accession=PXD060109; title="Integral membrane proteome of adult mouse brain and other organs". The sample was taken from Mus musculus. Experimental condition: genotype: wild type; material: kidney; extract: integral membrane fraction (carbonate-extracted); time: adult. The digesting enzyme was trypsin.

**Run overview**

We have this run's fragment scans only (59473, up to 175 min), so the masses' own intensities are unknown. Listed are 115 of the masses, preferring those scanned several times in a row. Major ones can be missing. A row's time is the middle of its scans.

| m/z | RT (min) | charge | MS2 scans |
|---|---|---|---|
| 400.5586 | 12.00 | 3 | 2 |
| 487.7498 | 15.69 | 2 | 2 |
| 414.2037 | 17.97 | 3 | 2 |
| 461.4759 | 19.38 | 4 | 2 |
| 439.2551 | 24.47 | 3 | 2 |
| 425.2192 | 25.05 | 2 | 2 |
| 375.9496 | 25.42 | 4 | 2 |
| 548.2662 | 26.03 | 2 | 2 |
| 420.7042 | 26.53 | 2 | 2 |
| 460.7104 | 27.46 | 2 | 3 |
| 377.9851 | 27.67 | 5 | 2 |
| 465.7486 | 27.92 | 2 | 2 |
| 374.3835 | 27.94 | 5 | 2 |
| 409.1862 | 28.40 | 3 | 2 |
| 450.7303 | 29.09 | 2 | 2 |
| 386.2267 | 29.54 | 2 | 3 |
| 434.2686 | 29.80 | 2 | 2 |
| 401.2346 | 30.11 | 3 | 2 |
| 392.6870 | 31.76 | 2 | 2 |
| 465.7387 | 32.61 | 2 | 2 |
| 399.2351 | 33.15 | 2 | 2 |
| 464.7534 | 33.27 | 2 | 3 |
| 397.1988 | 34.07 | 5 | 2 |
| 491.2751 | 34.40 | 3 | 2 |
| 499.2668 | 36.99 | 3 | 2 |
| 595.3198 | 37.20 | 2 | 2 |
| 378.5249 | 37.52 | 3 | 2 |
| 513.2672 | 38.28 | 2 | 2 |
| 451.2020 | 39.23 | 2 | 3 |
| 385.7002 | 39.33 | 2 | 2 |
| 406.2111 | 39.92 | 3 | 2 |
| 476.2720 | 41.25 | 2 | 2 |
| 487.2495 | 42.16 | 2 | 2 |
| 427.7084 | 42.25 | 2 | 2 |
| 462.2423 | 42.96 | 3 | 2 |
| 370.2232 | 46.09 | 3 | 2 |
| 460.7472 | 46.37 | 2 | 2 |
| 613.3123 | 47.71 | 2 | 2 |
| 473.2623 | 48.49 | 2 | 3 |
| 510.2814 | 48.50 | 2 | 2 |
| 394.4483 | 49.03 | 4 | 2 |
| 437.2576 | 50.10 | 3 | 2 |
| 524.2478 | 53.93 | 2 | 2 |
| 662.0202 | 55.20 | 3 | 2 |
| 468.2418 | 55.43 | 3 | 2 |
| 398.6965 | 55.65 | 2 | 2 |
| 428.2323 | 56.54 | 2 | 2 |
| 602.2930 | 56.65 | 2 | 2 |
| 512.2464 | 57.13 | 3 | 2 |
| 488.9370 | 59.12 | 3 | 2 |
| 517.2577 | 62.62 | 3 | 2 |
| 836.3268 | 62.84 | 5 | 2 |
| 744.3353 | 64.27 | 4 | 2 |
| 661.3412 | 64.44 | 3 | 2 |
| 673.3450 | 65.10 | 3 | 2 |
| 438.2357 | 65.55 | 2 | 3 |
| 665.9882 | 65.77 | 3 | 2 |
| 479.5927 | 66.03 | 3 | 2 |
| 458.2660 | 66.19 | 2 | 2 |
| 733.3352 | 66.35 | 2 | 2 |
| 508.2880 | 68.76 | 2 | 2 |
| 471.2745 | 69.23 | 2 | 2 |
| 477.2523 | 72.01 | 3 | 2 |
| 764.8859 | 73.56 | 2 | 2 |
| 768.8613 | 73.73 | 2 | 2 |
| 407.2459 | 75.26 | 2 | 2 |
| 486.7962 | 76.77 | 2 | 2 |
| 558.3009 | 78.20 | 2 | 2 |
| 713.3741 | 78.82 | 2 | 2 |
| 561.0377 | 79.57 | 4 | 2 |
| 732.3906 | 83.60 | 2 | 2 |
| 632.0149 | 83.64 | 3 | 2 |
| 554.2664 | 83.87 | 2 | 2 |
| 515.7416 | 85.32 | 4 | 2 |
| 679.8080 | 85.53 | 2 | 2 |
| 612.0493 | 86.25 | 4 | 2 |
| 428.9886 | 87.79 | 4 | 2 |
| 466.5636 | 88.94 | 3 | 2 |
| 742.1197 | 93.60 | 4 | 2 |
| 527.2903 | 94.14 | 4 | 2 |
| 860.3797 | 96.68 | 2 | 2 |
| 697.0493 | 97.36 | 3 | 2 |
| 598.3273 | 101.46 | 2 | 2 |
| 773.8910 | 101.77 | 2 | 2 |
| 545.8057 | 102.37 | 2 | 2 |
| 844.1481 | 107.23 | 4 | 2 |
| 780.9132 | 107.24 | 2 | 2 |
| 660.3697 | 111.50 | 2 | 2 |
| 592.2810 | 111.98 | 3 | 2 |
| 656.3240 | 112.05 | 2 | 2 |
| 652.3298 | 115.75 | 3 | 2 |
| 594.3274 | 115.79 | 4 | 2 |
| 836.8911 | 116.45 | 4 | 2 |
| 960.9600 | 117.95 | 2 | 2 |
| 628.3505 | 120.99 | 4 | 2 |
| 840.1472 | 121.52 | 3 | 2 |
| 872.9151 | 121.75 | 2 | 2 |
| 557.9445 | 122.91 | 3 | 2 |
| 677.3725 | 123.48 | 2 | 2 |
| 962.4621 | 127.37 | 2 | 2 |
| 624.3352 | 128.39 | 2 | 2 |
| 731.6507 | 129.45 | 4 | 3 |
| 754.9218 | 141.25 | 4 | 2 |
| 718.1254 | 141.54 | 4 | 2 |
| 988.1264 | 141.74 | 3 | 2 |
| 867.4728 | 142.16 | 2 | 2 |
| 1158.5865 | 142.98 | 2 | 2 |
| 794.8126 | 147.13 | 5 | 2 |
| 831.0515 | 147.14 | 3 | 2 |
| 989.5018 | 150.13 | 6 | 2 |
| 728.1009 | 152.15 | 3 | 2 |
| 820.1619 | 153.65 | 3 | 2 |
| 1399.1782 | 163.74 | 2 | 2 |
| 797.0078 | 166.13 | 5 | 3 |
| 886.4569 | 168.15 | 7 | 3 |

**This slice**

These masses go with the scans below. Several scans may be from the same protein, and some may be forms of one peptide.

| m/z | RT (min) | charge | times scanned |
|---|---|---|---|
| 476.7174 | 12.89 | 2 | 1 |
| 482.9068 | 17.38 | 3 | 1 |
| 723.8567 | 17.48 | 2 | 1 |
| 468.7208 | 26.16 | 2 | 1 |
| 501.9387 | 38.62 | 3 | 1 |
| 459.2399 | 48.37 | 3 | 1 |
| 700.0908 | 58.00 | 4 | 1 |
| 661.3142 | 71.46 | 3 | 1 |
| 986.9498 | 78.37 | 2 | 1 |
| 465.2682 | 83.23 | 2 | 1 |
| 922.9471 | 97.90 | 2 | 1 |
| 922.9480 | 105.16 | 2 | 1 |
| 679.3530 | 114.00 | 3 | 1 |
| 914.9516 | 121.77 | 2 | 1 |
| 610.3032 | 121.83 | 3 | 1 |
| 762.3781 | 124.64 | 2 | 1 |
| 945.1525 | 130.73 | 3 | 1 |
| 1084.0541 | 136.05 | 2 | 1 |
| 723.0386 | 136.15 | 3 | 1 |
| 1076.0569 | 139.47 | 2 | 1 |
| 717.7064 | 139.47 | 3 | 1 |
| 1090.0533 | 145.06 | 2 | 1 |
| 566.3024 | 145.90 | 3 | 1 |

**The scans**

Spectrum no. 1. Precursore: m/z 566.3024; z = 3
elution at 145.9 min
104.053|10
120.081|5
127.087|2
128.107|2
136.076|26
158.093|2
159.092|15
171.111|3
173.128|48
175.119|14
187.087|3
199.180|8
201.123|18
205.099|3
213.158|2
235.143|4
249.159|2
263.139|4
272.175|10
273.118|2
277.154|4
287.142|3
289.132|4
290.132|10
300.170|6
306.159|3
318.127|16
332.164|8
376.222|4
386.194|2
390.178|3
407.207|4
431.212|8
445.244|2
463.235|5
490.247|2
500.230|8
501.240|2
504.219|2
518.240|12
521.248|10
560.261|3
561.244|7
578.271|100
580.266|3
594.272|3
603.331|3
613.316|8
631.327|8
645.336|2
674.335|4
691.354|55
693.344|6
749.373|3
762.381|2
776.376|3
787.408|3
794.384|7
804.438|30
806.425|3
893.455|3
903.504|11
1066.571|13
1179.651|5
Best hit: SLMWIYVLIGNTMR
Certainty: 0.99
Protein: Solute carrier organic anion transporter family member 1A1 (Slco1a1, Q9QXZ6)
Peak annotations:
175.119	y1+
306.159	y2+
407.207	y3+
521.248	y4+
578.271	y5+
691.354	y6+
804.438	y7+
903.504	y8+
1066.571	y9+
1179.651	y10+
201.123	b2+
332.164	b3+
518.240	b4+
631.327	b5+
794.384	b6+
893.455	b7+
158.093	y1-NH3+
289.132	y2-NH3+
390.178	y3-NH3+
504.219	y4-NH3+
560.261	y5-H2O+
561.244	y5-NH3+
787.408	y7-NH3+
500.230	b4-H2O+
613.316	b5-H2O+
776.376	b6-H2O+
173.128	a2+
490.247	a4+
603.331	a5+
171.111	internal-IG
213.158	internal-VL
235.143	internal-YV-CO
249.159	internal-IY-CO
263.139	internal-YV
272.175	internal-WI-CO
273.118	internal-GNT
277.154	internal-IY
290.132	internal-MW-CO
300.170	internal-WI
318.127	internal-MW
376.222	internal-IYV
431.212	internal-LMW
463.235	internal-WIY
594.272	internal-MWIY
104.053	immonium M
136.076	immonium Y
159.092	immonium W

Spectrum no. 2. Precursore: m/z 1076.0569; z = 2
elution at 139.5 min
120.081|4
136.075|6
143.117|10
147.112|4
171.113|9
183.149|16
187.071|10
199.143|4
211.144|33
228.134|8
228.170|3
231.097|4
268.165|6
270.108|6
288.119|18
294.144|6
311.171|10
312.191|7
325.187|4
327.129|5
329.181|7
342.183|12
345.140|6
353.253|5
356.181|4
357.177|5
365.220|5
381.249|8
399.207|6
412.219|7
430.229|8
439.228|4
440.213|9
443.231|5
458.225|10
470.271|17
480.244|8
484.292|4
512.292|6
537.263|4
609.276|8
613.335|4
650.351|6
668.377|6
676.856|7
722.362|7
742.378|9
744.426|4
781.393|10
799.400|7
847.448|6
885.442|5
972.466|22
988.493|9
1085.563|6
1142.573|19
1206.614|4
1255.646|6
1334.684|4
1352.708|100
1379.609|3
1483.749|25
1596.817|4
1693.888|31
Best hit: GIGETPIMPLGISYIEDFAK
Certainty: 0.99
Protein: Solute carrier organic anion transporter family member 1A1 (Slco1a1, Q9QXZ6) (or a close relative)
Peak annotations:
147.112	y1+
365.220	y3+
480.244	y4+
722.362	y6+
885.442	y7+
972.466	y8+
1085.563	y9+
1142.573	y10+
1255.646	y11+
1352.708	y12+
676.856	y12++
1483.749	y13+
742.378	y13++
1596.817	y14+
1693.888	y15+
847.448	y15++
171.113	b2+
228.134	b3+
357.177	b4+
458.225	b5+
799.400	b8+
1334.684	y12-H2O+
440.213	b5-H2O+
537.263	b6-H2O+
650.351	b7-H2O+
781.393	b8-H2O+
143.117	a2+
329.181	a4+
430.229	a5+
183.149	internal-PI-CO
187.071	internal-GE
211.144	internal-PI
231.097	internal-ET
268.165	internal-PLG
270.108	internal-GET-H2O
288.119	internal-GET
312.191	internal-TPI
342.183	internal-PIM
381.249	internal-PLGI
399.207	internal-MPLG
443.231	internal-TPIM
120.081	immonium F
136.075	immonium Y
Probably mixed in: NPVQISQEQLLALETALYFTHMDDPTPR, charge 3, m/z 1076.54; its peaks: b3+ 311.171, b4+ 439.228, y4+ 470.271, y11+ 1379.609

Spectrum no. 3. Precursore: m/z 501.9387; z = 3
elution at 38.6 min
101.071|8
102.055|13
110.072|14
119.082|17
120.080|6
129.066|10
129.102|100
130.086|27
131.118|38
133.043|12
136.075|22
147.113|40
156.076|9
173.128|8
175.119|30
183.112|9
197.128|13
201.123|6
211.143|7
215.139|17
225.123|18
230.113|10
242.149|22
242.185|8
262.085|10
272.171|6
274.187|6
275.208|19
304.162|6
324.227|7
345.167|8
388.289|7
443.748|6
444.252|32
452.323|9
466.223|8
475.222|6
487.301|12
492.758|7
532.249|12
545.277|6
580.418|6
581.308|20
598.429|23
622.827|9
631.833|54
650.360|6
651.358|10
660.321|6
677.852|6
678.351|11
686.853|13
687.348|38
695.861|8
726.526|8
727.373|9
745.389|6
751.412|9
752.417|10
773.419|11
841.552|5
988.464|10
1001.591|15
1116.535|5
Best hit: LQTC(cam)C(cam)DKPLLKK
Certainty: 0.99
Protein: Albumin (Alb, P07724)
Peak annotations:
147.113	y1+
275.208	y2+
388.289	y3+
598.429	y5+
726.526	y6+
841.552	y7+
1001.591	y8+
581.308	y9++
631.833	y10++
695.861	y11++
242.149	b2+
1116.535	b9+
129.102	y1-H2O+
130.086	y1-NH3+
622.827	y10-H2O++
686.853	y11-H2O++
687.348	y11-NH3++
225.123	b2-NH3+
324.227	internal-PLL
452.323	internal-KPLL
101.071	immonium Q
133.043	immonium C(cam)

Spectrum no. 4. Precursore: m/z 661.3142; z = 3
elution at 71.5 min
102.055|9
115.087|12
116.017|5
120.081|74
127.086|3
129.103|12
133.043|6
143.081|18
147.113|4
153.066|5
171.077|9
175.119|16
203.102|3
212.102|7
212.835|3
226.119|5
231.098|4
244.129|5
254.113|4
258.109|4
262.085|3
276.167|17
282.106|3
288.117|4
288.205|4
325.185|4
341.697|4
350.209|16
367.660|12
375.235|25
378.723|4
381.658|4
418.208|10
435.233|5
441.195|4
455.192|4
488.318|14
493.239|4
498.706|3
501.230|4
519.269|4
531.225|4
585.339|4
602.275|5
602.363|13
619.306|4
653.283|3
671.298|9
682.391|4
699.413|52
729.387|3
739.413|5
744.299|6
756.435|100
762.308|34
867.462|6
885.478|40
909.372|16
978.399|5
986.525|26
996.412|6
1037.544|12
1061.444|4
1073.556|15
Best hit: AADKDTC(cam)FSTEGPNLVTR
Certainty: 0.99
Protein: Albumin (Alb, P07724)
Peak annotations:
175.119	y1+
276.167	y2+
375.235	y3+
488.318	y4+
602.363	y5+
699.413	y6+
350.209	y6++
756.435	y7+
378.723	y7++
885.478	y8+
986.525	y9+
1073.556	y10+
143.081	b2+
258.109	b3+
501.230	b5+
602.275	b6+
762.308	b7+
381.658	b7++
909.372	b8+
455.192	b8++
996.412	b9+
498.706	b9++
585.339	y5-NH3+
682.391	y6-NH3+
341.697	y6-NH3++
739.413	y7-NH3+
867.462	y8-H2O+
744.299	b7-H2O+
978.399	b9-H2O+
115.087	a2+
203.102	internal-TE-CO
212.102	internal-PN
231.098	internal-TE
244.129	internal-DK
262.085	internal-TC(cam)
288.117	internal-TEG
325.185	internal-PNL
102.055	immonium E
120.081	immonium F
133.043	immonium C(cam)

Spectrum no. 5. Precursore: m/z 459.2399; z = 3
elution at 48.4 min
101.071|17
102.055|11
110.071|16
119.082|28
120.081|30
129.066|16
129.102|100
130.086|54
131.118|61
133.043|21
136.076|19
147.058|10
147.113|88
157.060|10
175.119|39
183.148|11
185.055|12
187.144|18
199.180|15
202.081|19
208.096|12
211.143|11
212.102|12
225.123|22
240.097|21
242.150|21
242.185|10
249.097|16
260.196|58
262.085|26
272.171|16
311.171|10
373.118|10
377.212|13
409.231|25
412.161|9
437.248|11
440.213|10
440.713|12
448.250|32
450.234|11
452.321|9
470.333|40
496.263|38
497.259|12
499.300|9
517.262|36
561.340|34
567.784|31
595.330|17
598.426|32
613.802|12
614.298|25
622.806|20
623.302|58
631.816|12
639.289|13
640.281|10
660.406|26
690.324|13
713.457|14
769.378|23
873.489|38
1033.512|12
Relative to scan 3, this peptide measures about 128.10 Da lighter. The peaks in common include that scan's b2+ and y1+. Shifted by that mass: that scan's y3+ to 260.196 (y2+ here), y5+ to 470.333 (y4+ here), y6+ to 598.426 (y5+ here), y7+ to 713.457 (y6+ here), y8+ to 873.489 (y7+ here).
Best hit: LQTC(cam)C(cam)DKPLLK
Certainty: 0.99
Protein: Albumin (Alb, P07724)
Peak annotations:
147.113	y1+
260.196	y2+
187.144	y3++
470.333	y4+
598.426	y5+
713.457	y6+
873.489	y7+
437.248	y7++
1033.512	y8+
517.262	y8++
567.784	y9++
631.816	y10++
242.150	b2+
129.102	y1-H2O+
130.086	y1-NH3+
242.185	y2-H2O+
452.321	y4-H2O+
622.806	y10-H2O++
623.302	y10-NH3++
225.123	b2-NH3+
101.071	immonium Q
133.043	immonium C(cam)

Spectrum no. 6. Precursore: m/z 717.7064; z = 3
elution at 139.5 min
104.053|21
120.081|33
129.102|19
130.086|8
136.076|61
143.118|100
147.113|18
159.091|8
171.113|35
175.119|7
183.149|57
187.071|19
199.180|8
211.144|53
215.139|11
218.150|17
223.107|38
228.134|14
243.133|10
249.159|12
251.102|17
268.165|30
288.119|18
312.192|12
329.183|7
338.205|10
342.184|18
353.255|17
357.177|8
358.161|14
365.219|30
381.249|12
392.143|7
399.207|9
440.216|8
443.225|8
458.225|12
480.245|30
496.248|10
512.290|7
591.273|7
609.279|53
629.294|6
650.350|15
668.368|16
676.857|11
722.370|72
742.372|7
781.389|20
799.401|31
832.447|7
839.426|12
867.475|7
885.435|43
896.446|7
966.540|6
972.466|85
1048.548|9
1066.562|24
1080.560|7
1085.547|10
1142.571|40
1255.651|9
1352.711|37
Same neutral mass as scan 2, in a different charge state and at about the same time. The peaks in common include that scan's y7+, y8+, y9+, y10+, y11+, y12+, y12++ and y13++.
Best hit: GIGETPIMPLGISYIEDFAK
Certainty: 0.99
Protein: Solute carrier organic anion transporter family member 1A1 (Slco1a1, Q9QXZ6) (or a close relative)
Peak annotations:
147.113	y1+
218.150	y2+
365.219	y3+
480.245	y4+
722.370	y6+
885.435	y7+
443.225	y7++
972.466	y8+
1085.547	y9+
1142.571	y10+
1255.651	y11+
1352.711	y12+
676.857	y12++
742.372	y13++
171.113	b2+
228.134	b3+
357.177	b4+
458.225	b5+
668.368	b7+
799.401	b8+
896.446	b9+
1066.562	b11+
129.102	y1-H2O+
130.086	y1-NH3+
591.273	y5-H2O+
440.216	b5-H2O+
650.350	b7-H2O+
781.389	b8-H2O+
1048.548	b11-H2O+
143.118	a2+
329.183	a4+
183.149	internal-PI-CO
187.071	internal-GE
211.144	internal-PI
215.139	internal-IE-CO
223.107	internal-SY-CO
243.133	internal-IE
251.102	internal-SY
268.165	internal-PLG
288.119	internal-GET
312.192	internal-TPI
342.184	internal-PIM
358.161	internal-IED
381.249	internal-PLGI
392.143	internal-EDF
399.207	internal-MPLG
104.053	immonium M
120.081	immonium F
136.076	immonium Y

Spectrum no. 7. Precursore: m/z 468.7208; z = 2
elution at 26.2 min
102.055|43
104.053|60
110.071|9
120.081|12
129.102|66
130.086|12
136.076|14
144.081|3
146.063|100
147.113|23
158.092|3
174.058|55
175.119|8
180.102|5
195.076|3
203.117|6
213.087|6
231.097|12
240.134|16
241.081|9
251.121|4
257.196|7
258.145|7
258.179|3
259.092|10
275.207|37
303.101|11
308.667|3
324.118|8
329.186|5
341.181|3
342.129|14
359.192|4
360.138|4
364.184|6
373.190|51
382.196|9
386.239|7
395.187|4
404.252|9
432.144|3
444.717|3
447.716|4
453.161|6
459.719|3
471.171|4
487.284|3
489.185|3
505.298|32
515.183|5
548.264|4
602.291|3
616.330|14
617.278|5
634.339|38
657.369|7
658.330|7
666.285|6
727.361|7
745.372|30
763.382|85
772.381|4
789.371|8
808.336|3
Best hit: (ac)-MEETEKK
Certainty: 0.99
Protein: Solute carrier organic anion transporter family member 1A1 (Slco1a1, Q9QXZ6)
Peak annotations:
147.113	y1+
275.207	y2+
404.252	y3+
505.298	y4+
634.339	y5+
763.382	y6+
382.196	y6++
174.058	b1+
303.101	b2+
432.144	b3+
129.102	y1-H2O+
130.086	y1-NH3+
257.196	y2-H2O+
258.179	y2-NH3+
386.239	y3-H2O+
487.284	y4-H2O+
616.330	y5-H2O+
308.667	y5-H2O++
745.372	y6-H2O+
373.190	y6-H2O++
515.183	b4-H2O+
146.063	a1+
459.719	prec-H2O++
213.087	internal-ET-H2O
231.097	internal-ET
240.134	internal-EK-H2O
241.081	internal-EE-H2O
258.145	internal-EK
259.092	internal-EE
341.181	internal-TEK-H2O
342.129	internal-EET-H2O
359.192	internal-TEK
360.138	internal-EET
489.185	internal-EETE
102.055	immonium E
104.053	immonium M

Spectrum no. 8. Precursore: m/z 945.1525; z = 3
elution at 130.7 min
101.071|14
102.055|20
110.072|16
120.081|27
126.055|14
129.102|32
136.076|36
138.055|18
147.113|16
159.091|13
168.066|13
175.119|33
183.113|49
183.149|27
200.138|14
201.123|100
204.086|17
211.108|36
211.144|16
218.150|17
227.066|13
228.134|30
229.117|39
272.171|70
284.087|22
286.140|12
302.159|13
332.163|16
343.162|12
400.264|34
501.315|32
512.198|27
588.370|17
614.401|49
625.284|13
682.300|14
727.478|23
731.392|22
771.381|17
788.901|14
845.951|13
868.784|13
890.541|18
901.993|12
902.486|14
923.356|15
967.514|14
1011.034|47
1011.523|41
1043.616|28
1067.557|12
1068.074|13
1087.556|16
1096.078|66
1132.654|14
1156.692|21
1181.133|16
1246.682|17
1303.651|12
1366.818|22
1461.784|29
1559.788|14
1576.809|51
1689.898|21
Best hit: EVEDGLGLSMLIDSQNNQYILTKPR
Certainty: 0.99
Protein: Transmembrane and coiled-coil domain-containing protein 3 (Tmco3, Q8BH01)
Peak annotations:
175.119	y1+
272.171	y2+
400.264	y3+
501.315	y4+
614.401	y5+
727.478	y6+
890.541	y7+
1132.654	y9+
1246.682	y10+
1461.784	y12+
731.392	y12++
1576.809	y13+
788.901	y13++
1689.898	y14+
901.993	y15++
967.514	y16++
1011.034	y17++
1067.557	y18++
1096.078	y19++
1181.133	y21++
229.117	b2+
1559.788	y13-NH3+
1087.556	y19-NH3++
211.108	b2-H2O+
512.198	b5-H2O+
625.284	b6-H2O+
682.300	b7-H2O+
102.055	a1+
201.123	a2+
228.134	internal-GLG
286.140	internal-DGL
332.163	internal-LSM
343.162	internal-DGLG
101.071	immonium Q
136.076	immonium Y

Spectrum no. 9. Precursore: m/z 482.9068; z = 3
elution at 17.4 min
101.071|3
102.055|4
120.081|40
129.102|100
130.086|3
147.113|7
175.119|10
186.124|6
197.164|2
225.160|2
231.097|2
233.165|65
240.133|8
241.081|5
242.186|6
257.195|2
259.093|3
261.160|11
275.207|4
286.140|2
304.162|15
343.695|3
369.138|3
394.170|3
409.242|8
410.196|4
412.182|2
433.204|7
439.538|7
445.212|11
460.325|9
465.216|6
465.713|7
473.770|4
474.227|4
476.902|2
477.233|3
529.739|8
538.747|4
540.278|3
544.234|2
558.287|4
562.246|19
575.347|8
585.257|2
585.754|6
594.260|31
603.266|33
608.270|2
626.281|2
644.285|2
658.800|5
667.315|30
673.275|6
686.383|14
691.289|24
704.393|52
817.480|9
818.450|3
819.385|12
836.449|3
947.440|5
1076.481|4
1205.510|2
Best hit: LKEEQKEEEER
Certainty: 0.99
Protein: DDRGK domain-containing protein 1 (Ddrgk1, Q80WW9)
Peak annotations:
175.119	y1+
304.162	y2+
433.204	y3+
562.246	y4+
691.289	y5+
819.385	y6+
410.196	y6++
947.440	y7+
474.227	y7++
1076.481	y8+
538.747	y8++
603.266	y9++
667.315	y10++
445.212	y10+++
242.186	b2+
544.234	y4-H2O+
673.275	y5-H2O+
465.216	y7-H2O++
465.713	y7-NH3++
529.739	y8-H2O++
594.260	y9-H2O++
658.800	y10-NH3++
225.160	b2-NH3+
476.902	prec-H2O+++
477.233	prec-NH3+++
101.071	immonium Q
102.055	immonium E
Probably mixed in: FIEDGKKK, charge 2, m/z 482.78; its peaks: y1+ 147.113, b2+ 261.160, y2+ 275.207, y4+ 460.325, y5+ 575.347, y6+ 704.393, y7+ 817.480

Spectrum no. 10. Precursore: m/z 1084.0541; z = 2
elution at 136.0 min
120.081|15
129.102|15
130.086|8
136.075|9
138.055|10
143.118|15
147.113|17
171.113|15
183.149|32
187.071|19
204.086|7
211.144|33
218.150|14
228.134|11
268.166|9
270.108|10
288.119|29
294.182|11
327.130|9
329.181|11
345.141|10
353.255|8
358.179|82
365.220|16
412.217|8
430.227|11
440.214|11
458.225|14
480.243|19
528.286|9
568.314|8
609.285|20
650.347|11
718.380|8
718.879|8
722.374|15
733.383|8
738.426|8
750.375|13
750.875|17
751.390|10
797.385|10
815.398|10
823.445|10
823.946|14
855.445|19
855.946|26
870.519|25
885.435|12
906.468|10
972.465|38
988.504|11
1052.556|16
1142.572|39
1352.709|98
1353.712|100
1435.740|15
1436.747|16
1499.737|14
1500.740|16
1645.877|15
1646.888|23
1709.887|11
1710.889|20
Compared with scan 2, this peptide measures about 15.99 Da heavier. Recurring here: scan 2's y1+, y3+, y4+, y6+, y7+, y8+, y10+ and y12+. Moved by the same mass, divided by the ion's charge: that scan's b8+ to 815.398, y13+ to 1499.737, y13++ to 750.375, y15+ to 1709.887, y15++ to 855.445.
Best hit: GIGETPIM(ox)PLGISYIEDFAK
Certainty: 0.99
Protein: Solute carrier organic anion transporter family member 1A1 (Slco1a1, Q9QXZ6) (or a close relative)
Peak annotations:
147.113	y1+
218.150	y2+
365.220	y3+
480.243	y4+
609.285	y5+
722.374	y6+
885.435	y7+
972.465	y8+
1142.572	y10+
1352.709	y12+
1499.737	y13+
750.375	y13++
1709.887	y15+
855.445	y15++
171.113	b2+
228.134	b3+
458.225	b5+
815.398	b8+
129.102	y1-H2O+
130.086	y1-NH3+
1435.740	y13-CH4SO+
718.380	y13-CH4SO++
1645.877	y15-CH4SO+
823.445	y15-CH4SO++
440.214	b5-H2O+
650.347	b7-H2O+
797.385	b8-H2O+
143.118	a2+
430.227	a5+
183.149	internal-PI-CO
187.071	internal-GE
211.144	internal-PI
268.166	internal-PLG
270.108	internal-GET-H2O
288.119	internal-GET
358.179	internal-PIM(ox)
568.314	internal-PIM(ox)PL
120.081	immonium F
136.075	immonium Y
718.879	y13-CH4SO++ M+1
750.875	y13++ M+1
823.946	y15-CH4SO++ M+1
855.946	y15++ M+1
1353.712	y12+ M+1
1436.747	y13-CH4SO+ M+1
1500.740	y13+ M+1
1646.888	y15-CH4SO+ M+1
1710.889	y15+ M+1

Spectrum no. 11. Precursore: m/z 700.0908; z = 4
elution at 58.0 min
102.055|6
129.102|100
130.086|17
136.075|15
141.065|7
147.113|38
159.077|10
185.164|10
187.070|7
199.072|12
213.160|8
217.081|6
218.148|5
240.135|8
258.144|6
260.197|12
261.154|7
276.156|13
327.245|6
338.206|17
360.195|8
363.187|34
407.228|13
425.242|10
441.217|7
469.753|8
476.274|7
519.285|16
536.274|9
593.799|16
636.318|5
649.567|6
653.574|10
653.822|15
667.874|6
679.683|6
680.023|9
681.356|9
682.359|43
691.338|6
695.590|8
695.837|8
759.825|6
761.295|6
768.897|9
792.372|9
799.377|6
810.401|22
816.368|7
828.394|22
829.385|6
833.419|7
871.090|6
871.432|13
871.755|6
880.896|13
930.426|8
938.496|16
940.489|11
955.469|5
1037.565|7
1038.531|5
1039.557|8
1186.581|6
Best hit: no confident match

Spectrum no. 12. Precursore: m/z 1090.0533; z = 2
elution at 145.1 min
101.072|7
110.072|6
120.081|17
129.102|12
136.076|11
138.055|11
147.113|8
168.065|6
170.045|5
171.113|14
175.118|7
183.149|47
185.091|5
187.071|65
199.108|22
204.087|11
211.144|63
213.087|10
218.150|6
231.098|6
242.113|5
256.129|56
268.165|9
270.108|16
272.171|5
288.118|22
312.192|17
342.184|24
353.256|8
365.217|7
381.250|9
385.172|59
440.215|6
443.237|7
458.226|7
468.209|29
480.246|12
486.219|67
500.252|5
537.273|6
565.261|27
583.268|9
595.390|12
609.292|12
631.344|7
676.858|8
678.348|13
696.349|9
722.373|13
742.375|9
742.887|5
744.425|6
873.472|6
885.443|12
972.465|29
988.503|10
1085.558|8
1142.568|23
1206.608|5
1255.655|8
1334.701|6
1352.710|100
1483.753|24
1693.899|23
Against scan 2, the neutral mass is about 27.99 Da heavier. Recurring here: scan 2's y9+, y10+, y11+, y12+, y12++, y13+, y13++ and y15+. Shifted by that mass: scan 2's b2+ to 199.108, b3+ to 256.129, b4+ to 385.172, b5+ to 486.219.
Best hit: (fo)-GIGETPIMPLGISYIEDFAK
Certainty: 0.90
Protein: Solute carrier organic anion transporter family member 1A1 (Slco1a1, Q9QXZ6) (or a close relative)
Peak annotations:
147.113	y1+
218.150	y2+
365.217	y3+
480.246	y4+
609.292	y5+
722.373	y6+
885.443	y7+
972.465	y8+
1085.558	y9+
1142.568	y10+
1255.655	y11+
1352.710	y12+
676.858	y12++
1483.753	y13+
742.375	y13++
1693.899	y15+
199.108	b2+
256.129	b3+
385.172	b4+
486.219	b5+
583.268	b6+
696.349	b7+
129.102	y1-H2O+
1334.701	y12-H2O+
468.209	b5-H2O+
565.261	b6-H2O+
678.348	b7-H2O+
171.113	a2+
458.226	a5+
183.149	internal-PI-CO
187.071	internal-GE
211.144	internal-PI
213.087	internal-ET-H2O
231.098	internal-ET
268.165	internal-PLG
270.108	internal-GET-H2O
288.118	internal-GET
312.192	internal-TPI
342.184	internal-PIM
381.250	internal-PLGI
631.344	internal-PLGISY
120.081	immonium F
136.076	immonium Y

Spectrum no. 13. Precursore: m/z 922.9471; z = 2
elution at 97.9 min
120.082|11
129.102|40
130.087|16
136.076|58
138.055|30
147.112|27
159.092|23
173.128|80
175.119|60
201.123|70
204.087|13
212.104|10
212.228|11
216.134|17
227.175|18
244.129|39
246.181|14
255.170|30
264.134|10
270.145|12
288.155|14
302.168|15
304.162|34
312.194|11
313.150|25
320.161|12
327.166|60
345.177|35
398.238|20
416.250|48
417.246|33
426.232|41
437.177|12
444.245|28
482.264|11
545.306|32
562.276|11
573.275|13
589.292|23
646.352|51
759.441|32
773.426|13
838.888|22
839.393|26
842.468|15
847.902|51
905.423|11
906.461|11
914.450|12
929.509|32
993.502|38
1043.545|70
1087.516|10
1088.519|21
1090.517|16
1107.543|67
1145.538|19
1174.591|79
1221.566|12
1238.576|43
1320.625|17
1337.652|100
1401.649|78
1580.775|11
Best hit: SLSGVYMNSM(ox)LTQIER
Certainty: 0.99
Protein: Solute carrier organic anion transporter family member 1A1 (Slco1a1, Q9QXZ6)
Peak annotations:
175.119	y1+
304.162	y2+
417.246	y3+
545.306	y4+
646.352	y5+
759.441	y6+
993.502	y8+
1107.543	y9+
1238.576	y10+
1401.649	y11+
201.123	b2+
288.155	b3+
345.177	b4+
444.245	b5+
842.468	y7-CH4SO+
929.509	y8-CH4SO+
1043.545	y9-CH4SO+
1090.517	y9-NH3+
1174.591	y10-CH4SO+
1221.566	y10-NH3+
1337.652	y11-CH4SO+
1580.775	y14-CH4SO+
270.145	b3-H2O+
327.166	b4-H2O+
426.232	b5-H2O+
589.292	b6-H2O+
173.128	a2+
416.250	a5+
244.129	internal-SGV
320.161	internal-GVY
136.076	immonium Y

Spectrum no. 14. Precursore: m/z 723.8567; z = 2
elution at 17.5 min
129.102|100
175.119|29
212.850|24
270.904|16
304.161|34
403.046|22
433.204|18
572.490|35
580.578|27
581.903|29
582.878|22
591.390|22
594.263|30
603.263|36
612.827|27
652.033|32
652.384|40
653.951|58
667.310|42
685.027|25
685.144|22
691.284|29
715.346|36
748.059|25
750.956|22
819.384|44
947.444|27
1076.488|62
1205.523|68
The same neutral mass as scan 9, in a different charge state and at about the same time. Recurring here: that scan's y2+, y3+, y5+, y6+, y7+, y8+, y9++ and y10++.
Best hit: LKEEQKEEEER
Certainty: 0.99
Protein: DDRGK domain-containing protein 1 (Ddrgk1, Q80WW9)
Peak annotations:
175.119	y1+
304.161	y2+
433.204	y3+
691.284	y5+
819.384	y6+
947.444	y7+
1076.488	y8+
1205.523	y9+
603.263	y9++
667.310	y10++
594.263	y9-H2O++
715.346	prec-NH3++

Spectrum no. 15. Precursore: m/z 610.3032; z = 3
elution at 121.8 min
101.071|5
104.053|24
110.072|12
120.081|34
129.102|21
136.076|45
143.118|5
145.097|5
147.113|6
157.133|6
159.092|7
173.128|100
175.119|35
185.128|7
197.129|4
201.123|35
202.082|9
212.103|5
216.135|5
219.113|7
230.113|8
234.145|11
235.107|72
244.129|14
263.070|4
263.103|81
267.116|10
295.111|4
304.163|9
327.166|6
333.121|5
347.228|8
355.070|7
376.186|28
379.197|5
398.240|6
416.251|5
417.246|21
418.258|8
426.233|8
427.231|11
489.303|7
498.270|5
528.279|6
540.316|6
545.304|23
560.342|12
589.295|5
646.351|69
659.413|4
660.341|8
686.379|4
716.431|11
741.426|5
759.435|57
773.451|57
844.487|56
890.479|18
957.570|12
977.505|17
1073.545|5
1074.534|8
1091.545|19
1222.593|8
Compared with scan 13, the neutral mass is about 15.99 Da lighter. The peaks in common include that scan's b2+, y1+, y2+, y3+, y4+, y5+ and y6+. Moved by the same mass: scan 13's y8+ to 977.505, y9+ to 1091.545, y10+ to 1222.593.
Best hit: SLSGVYMNSMLTQIER
Certainty: 0.99
Protein: Solute carrier organic anion transporter family member 1A1 (Slco1a1, Q9QXZ6)
Peak annotations:
175.119	y1+
304.163	y2+
417.246	y3+
545.304	y4+
646.351	y5+
759.435	y6+
890.479	y7+
977.505	y8+
1091.545	y9+
1222.593	y10+
201.123	b2+
528.279	y4-NH3+
741.426	y6-H2O+
1073.545	y9-H2O+
1074.534	y9-NH3+
327.166	b4-H2O+
426.233	b5-H2O+
589.295	b6-H2O+
173.128	a2+
202.082	internal-NS
212.103	internal-TQ-H2O
230.113	internal-TQ
244.129	internal-SGV
267.116	internal-YM-CO
295.111	internal-YM
333.121	internal-MNS
101.071	immonium Q
104.053	immonium M
136.076	immonium Y
Probably mixed in: DFLAGGVAAAISK, charge 2, m/z 610.34; its peaks: y1+ 147.113, y2+ 234.145, b2+ 263.103, y3+ 347.228, b3+ 376.186, y5+ 489.303, y6+ 560.342, y7+ 659.413, y8+ 716.431, y9+ 773.451, y10+ 844.487, y11+ 957.570

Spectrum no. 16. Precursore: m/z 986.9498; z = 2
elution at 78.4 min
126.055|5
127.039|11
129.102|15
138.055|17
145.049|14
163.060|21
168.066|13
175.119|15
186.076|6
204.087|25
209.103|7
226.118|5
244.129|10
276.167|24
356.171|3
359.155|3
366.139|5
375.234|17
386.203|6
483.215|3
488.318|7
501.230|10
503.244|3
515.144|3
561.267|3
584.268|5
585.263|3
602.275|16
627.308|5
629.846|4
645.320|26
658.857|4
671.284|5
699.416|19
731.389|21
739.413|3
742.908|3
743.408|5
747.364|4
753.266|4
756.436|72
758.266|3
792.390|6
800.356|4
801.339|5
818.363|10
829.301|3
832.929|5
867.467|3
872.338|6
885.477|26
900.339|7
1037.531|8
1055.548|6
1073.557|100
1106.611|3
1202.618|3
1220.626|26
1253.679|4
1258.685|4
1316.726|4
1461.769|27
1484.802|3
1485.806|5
Against scan 4, the neutral mass is about 9.04 Da lighter. The peaks in common include scan 4's y1+, y2+, y3+, y4+, y6+, y7+, y8+ and y10+. Shifted by that mass: scan 4's b7+ to 753.266, b8+ to 900.339.
Best hit: AADKDTC(triox)FSTEGPNLVTR
Certainty: 0.90
Protein: Albumin (Alb, P07724)
Peak annotations:
175.119	y1+
276.167	y2+
375.234	y3+
488.318	y4+
699.416	y6+
756.436	y7+
885.477	y8+
1073.557	y10+
1220.626	y11+
386.203	b4+
501.230	b5+
602.275	b6+
753.266	b7+
900.339	b8+
739.413	y7-NH3+
867.467	y8-H2O+
1055.548	y10-H2O+
1202.618	y11-H2O+
483.215	b5-H2O+
584.268	b6-H2O+
872.338	a8+
244.129	internal-DK
359.155	internal-DKD
515.144	internal-DTC(triox)F

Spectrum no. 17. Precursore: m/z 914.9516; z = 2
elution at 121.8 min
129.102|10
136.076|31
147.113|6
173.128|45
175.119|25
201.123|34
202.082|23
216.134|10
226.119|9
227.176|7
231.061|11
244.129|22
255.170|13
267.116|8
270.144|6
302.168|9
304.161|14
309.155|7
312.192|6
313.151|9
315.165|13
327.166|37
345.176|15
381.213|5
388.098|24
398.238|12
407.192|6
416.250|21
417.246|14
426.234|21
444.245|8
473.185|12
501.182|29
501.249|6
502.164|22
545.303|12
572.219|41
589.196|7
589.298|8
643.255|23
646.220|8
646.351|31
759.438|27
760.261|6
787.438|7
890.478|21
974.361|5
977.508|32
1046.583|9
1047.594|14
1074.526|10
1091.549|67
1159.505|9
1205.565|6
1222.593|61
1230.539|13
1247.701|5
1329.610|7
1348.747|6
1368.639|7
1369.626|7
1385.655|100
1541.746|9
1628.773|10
Same neutral mass as scan 15, at another charge and at about the same time. Recurring here: scan 15's y3+, y4+, y5+, y6+, y7+, y8+, y9+ and y10+.
Best hit: SLSGVYMNSMLTQIER
Certainty: 0.99
Protein: Solute carrier organic anion transporter family member 1A1 (Slco1a1, Q9QXZ6)
Peak annotations:
175.119	y1+
304.161	y2+
417.246	y3+
545.303	y4+
646.351	y5+
759.438	y6+
890.478	y7+
977.508	y8+
1091.549	y9+
1222.593	y10+
1385.655	y11+
1541.746	y13+
1628.773	y14+
201.123	b2+
345.176	b4+
444.245	b5+
1074.526	y9-NH3+
1205.565	y10-NH3+
1368.639	y11-NH3+
270.144	b3-H2O+
327.166	b4-H2O+
426.234	b5-H2O+
589.298	b6-H2O+
173.128	a2+
416.250	a5+
226.119	internal-SGV-H2O
244.129	internal-SGV
407.192	internal-SGVY
136.076	immonium Y
Probably mixed in: SNIWVAGDAAC(cam)FYDIK, charge 2, m/z 915.43; its peaks: y1+ 147.113, b2+ 202.082, b3+ 315.165, b4+ 501.249, y10+ 1159.505, y11+ 1230.539, y12+ 1329.610

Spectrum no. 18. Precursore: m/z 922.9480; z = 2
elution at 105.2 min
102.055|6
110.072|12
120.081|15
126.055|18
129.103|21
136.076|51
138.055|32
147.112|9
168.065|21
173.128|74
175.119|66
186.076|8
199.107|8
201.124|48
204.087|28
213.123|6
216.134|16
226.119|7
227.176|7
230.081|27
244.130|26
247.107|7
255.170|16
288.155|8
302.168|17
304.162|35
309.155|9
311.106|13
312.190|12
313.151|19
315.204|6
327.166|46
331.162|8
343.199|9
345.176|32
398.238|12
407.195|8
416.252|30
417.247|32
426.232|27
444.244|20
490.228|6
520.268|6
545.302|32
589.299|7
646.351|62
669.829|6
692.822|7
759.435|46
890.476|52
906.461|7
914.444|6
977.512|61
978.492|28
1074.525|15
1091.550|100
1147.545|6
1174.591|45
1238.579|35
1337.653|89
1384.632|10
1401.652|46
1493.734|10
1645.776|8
Same precursor as scan 13, but 7 min later. A modification may sit on another residue here, which would move the fragments between the two sites. Shared peaks include scan 13's y1+, y2+, y3+, y4+, y5+, y6+, y10+ and y11+.
Best hit: SLSGVYM(ox)NSMLTQIER
Certainty: 0.99
Protein: Solute carrier organic anion transporter family member 1A1 (Slco1a1, Q9QXZ6)
Peak annotations:
175.119	y1+
304.162	y2+
417.247	y3+
545.302	y4+
646.351	y5+
759.435	y6+
890.476	y7+
977.512	y8+
1091.550	y9+
1238.579	y10+
1401.652	y11+
201.124	b2+
288.155	b3+
345.176	b4+
444.244	b5+
1074.525	y9-NH3+
1174.591	y10-CH4SO+
1337.653	y11-CH4SO+
1384.632	y11-NH3+
692.822	y11-NH3++
1493.734	y13-CH4SO+
327.166	b4-H2O+
426.232	b5-H2O+
589.299	b6-H2O+
173.128	a2+
416.252	a5+
914.444	prec-NH3++
226.119	internal-SGV-H2O
244.130	internal-SGV
311.106	internal-YM(ox)
343.199	internal-LTQ
407.195	internal-SGVY
102.055	immonium E
136.076	immonium Y

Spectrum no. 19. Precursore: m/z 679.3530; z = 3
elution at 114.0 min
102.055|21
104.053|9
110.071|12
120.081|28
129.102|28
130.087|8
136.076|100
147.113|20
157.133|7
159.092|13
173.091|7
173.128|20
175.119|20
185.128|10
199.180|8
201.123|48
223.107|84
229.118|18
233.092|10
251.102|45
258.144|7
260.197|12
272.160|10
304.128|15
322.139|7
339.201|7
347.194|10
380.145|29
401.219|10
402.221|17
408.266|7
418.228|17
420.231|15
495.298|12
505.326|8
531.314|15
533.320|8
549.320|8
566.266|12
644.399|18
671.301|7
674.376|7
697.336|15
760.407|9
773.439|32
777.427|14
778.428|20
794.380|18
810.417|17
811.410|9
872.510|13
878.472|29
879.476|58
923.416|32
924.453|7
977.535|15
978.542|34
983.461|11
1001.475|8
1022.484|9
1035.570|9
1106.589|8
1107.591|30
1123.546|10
Best hit: EAAIKEETEYVELLAAEK
Certainty: 0.90
Protein: Transmembrane and coiled-coil domain-containing protein 3 (Tmco3, Q8BH01)
Peak annotations:
147.113	y1+
347.194	y3+
418.228	y4+
531.314	y5+
644.399	y6+
773.439	y7+
872.510	y8+
1035.570	y9+
1001.475	b9+
129.102	y1-H2O+
130.087	y1-NH3+
258.144	y2-H2O+
495.298	b5-H2O+
983.461	b9-H2O+
102.055	a1+
173.091	a2+
136.076	immonium Y
Probably mixed in: SYEVTVENFLR, charge 2, m/z 678.84; its peaks: y1+ 175.119, b2+ 251.102, b3+ 380.145, y6+ 777.427, y7+ 878.472, y8+ 977.535, y9+ 1106.589

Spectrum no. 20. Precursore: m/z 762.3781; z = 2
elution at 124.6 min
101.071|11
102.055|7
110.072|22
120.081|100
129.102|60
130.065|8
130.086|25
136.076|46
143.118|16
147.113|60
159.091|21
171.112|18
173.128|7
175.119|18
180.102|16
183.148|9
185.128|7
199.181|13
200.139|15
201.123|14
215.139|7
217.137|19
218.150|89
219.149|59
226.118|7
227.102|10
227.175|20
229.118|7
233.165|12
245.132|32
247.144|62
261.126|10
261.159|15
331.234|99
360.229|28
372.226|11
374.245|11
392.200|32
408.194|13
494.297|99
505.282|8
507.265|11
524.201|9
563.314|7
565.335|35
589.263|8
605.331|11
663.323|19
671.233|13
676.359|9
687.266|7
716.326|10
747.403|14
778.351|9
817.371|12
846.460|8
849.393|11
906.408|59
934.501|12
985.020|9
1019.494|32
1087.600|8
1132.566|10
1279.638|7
Best hit: VFLM(ox)SLTC(triox)AYLAK
Certainty: 0.90
Protein: Solute carrier organic anion transporter family member 1A1 (Slco1a1, Q9QXZ6)
Peak annotations:
147.113	y1+
218.150	y2+
331.234	y3+
494.297	y4+
565.335	y5+
716.326	y6+
817.371	y7+
247.144	b2+
360.229	b3+
507.265	b4+
129.102	y1-H2O+
130.086	y1-NH3+
200.139	y2-H2O+
201.123	y2-NH3+
219.149	a2+
185.128	internal-LA
215.139	internal-LT
233.165	internal-FL-CO
261.126	internal-LM(ox)
261.159	internal-FL
408.194	internal-FLM(ox)
120.081	immonium F
136.076	immonium Y

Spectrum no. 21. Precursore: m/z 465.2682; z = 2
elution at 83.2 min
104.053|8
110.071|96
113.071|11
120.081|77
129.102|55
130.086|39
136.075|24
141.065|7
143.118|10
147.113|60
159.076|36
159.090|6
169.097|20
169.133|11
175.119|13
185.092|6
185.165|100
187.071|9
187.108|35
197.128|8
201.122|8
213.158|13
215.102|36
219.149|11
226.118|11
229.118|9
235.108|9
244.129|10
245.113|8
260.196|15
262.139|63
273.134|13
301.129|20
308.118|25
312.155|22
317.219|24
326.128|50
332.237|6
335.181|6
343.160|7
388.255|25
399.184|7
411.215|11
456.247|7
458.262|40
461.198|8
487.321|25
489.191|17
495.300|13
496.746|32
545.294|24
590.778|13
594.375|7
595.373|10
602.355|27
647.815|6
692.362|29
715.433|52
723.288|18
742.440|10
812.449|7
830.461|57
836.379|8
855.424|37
Best hit: VDLDVAGLK
Certainty: 0.99
Protein: Amine oxidase [copper-containing] 3 (Aoc3, O70423)
Peak annotations:
147.113	y1+
260.196	y2+
317.219	y3+
388.255	y4+
487.321	y5+
602.355	y6+
715.433	y7+
830.461	y8+
215.102	b2+
129.102	y1-H2O+
130.086	y1-NH3+
812.449	y8-H2O+
187.108	a2+
343.160	internal-DVAG

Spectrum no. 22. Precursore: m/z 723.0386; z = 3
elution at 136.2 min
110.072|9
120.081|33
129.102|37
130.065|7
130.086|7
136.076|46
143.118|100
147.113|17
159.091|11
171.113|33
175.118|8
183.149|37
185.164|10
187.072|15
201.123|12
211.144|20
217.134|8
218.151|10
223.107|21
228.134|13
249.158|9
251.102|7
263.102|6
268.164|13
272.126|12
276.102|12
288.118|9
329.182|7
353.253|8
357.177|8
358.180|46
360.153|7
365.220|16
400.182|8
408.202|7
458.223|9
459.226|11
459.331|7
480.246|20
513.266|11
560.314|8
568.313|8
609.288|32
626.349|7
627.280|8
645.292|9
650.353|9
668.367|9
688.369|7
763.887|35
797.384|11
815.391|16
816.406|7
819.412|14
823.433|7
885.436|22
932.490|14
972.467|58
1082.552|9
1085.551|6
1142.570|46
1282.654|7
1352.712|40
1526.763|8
The same neutral mass as scan 10, at another charge and at about the same time. Recurring here: scan 10's y2+, y3+, y4+, y5+, y7+, y8+, y10+ and y12+.
Best hit: GIGETPIM(ox)PLGISYIEDFAK
Certainty: 0.99
Protein: Solute carrier organic anion transporter family member 1A1 (Slco1a1, Q9QXZ6) (or a close relative)
Peak annotations:
147.113	y1+
218.151	y2+
365.220	y3+
480.246	y4+
609.288	y5+
885.436	y7+
972.467	y8+
1085.551	y9+
1142.570	y10+
1352.712	y12+
171.113	b2+
228.134	b3+
357.177	b4+
458.223	b5+
668.367	b7+
815.391	b8+
1082.552	b11+
1282.654	b13+
129.102	y1-H2O+
130.086	y1-NH3+
201.123	y2-NH3+
650.353	b7-H2O+
797.384	b8-H2O+
143.118	a2+
329.182	a4+
183.149	internal-PI-CO
187.072	internal-GE
211.144	internal-PI
223.107	internal-SY-CO
251.102	internal-SY
263.102	internal-DF
268.164	internal-PLG
288.118	internal-GET
358.180	internal-PIM(ox)
459.226	internal-TPIM(ox)
568.313	internal-PIM(ox)PL
120.081	immonium F
136.076	immonium Y

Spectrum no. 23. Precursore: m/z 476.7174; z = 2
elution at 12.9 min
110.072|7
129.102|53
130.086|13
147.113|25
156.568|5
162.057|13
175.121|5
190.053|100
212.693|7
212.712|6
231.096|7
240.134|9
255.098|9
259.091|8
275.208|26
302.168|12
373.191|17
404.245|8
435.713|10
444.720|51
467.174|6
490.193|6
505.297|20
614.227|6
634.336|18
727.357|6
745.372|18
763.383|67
Against scan 7, the neutral mass is about 15.99 Da heavier. Shared peaks include scan 7's y1+, y2+, y3+, y4+, y5+ and y6+. Moved by the same mass: that scan's b1+ to 190.053.
Best hit: (ac)-M(ox)EETEKK
Certainty: 0.99
Protein: Solute carrier organic anion transporter family member 1A1 (Slco1a1, Q9QXZ6)
Peak annotations:
147.113	y1+
275.208	y2+
404.245	y3+
505.297	y4+
634.336	y5+
763.383	y6+
190.053	b1+
129.102	y1-H2O+
130.086	y1-NH3+
745.372	y6-H2O+
373.191	y6-H2O++
255.098	b2-CH4SO+
614.227	b5-CH4SO+
162.057	a1+
444.720	prec-CH4SO++
231.096	internal-ET
259.091	internal-EE

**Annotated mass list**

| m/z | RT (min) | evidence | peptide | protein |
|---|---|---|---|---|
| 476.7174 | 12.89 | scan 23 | (ac)-M(ox)EETEKK | Slco1a1 |
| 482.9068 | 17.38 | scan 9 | LKEEQKEEEER | Ddrgk1 |
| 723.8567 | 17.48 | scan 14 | LKEEQKEEEER | Ddrgk1 |
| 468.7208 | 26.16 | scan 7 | (ac)-MEETEKK | Slco1a1 |
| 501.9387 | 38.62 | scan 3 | LQTC(cam)C(cam)DKPLLKK | Alb |
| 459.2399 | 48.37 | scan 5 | LQTC(cam)C(cam)DKPLLK | Alb |
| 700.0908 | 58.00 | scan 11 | unknown | - |
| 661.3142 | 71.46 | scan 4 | AADKDTC(cam)FSTEGPNLVTR | Alb |
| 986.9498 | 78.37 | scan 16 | AADKDTC(triox)FSTEGPNLVTR | Alb |
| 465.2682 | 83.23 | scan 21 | VDLDVAGLK | Aoc3 |
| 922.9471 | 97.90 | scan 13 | SLSGVYMNSM(ox)LTQIER | Slco1a1 |
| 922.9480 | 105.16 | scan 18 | SLSGVYM(ox)NSMLTQIER | Slco1a1 |
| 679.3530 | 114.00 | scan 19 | EAAIKEETEYVELLAAEK | Tmco3 |
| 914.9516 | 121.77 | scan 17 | SLSGVYMNSMLTQIER | Slco1a1 |
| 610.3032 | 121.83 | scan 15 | SLSGVYMNSMLTQIER | Slco1a1 |
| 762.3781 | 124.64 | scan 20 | VFLM(ox)SLTC(triox)AYLAK | Slco1a1 |
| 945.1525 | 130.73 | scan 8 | EVEDGLGLSMLIDSQNNQYILTKPR | Tmco3 |
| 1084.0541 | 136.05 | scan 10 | GIGETPIM(ox)PLGISYIEDFAK | Slco1a1 (or a close relative) |
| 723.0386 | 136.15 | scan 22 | GIGETPIM(ox)PLGISYIEDFAK | Slco1a1 (or a close relative) |
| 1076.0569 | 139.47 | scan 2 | GIGETPIMPLGISYIEDFAK | Slco1a1 (or a close relative) |
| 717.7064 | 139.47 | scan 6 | GIGETPIMPLGISYIEDFAK | Slco1a1 (or a close relative) |
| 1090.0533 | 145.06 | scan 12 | (fo)-GIGETPIMPLGISYIEDFAK | Slco1a1 (or a close relative) |
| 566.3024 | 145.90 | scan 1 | SLMWIYVLIGNTMR | Slco1a1 |

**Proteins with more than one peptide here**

- Scans 1, 2, 6, 7, 10, 12, 13, 15, 17, 18, 20, 22 and 23: 5 peptides of Solute carrier organic anion transporter family member 1A1 (Slco1a1, Q9QXZ6). These scans cover residues 1-7, 21-49 and 155-188 of its 670 residues. 1 of the peptides could also come from a close relative.
- Scans 3, 4, 5 and 16: 3 peptides of Albumin (Alb, P07724). These scans cover residues 299-310 and 585-602 of its 608 residues.
- Scans 8 and 19: 2 peptides of Transmembrane and coiled-coil domain-containing protein 3 (Tmco3, Q8BH01). These scans cover residues 144-161 and 235-259 of its 678 residues.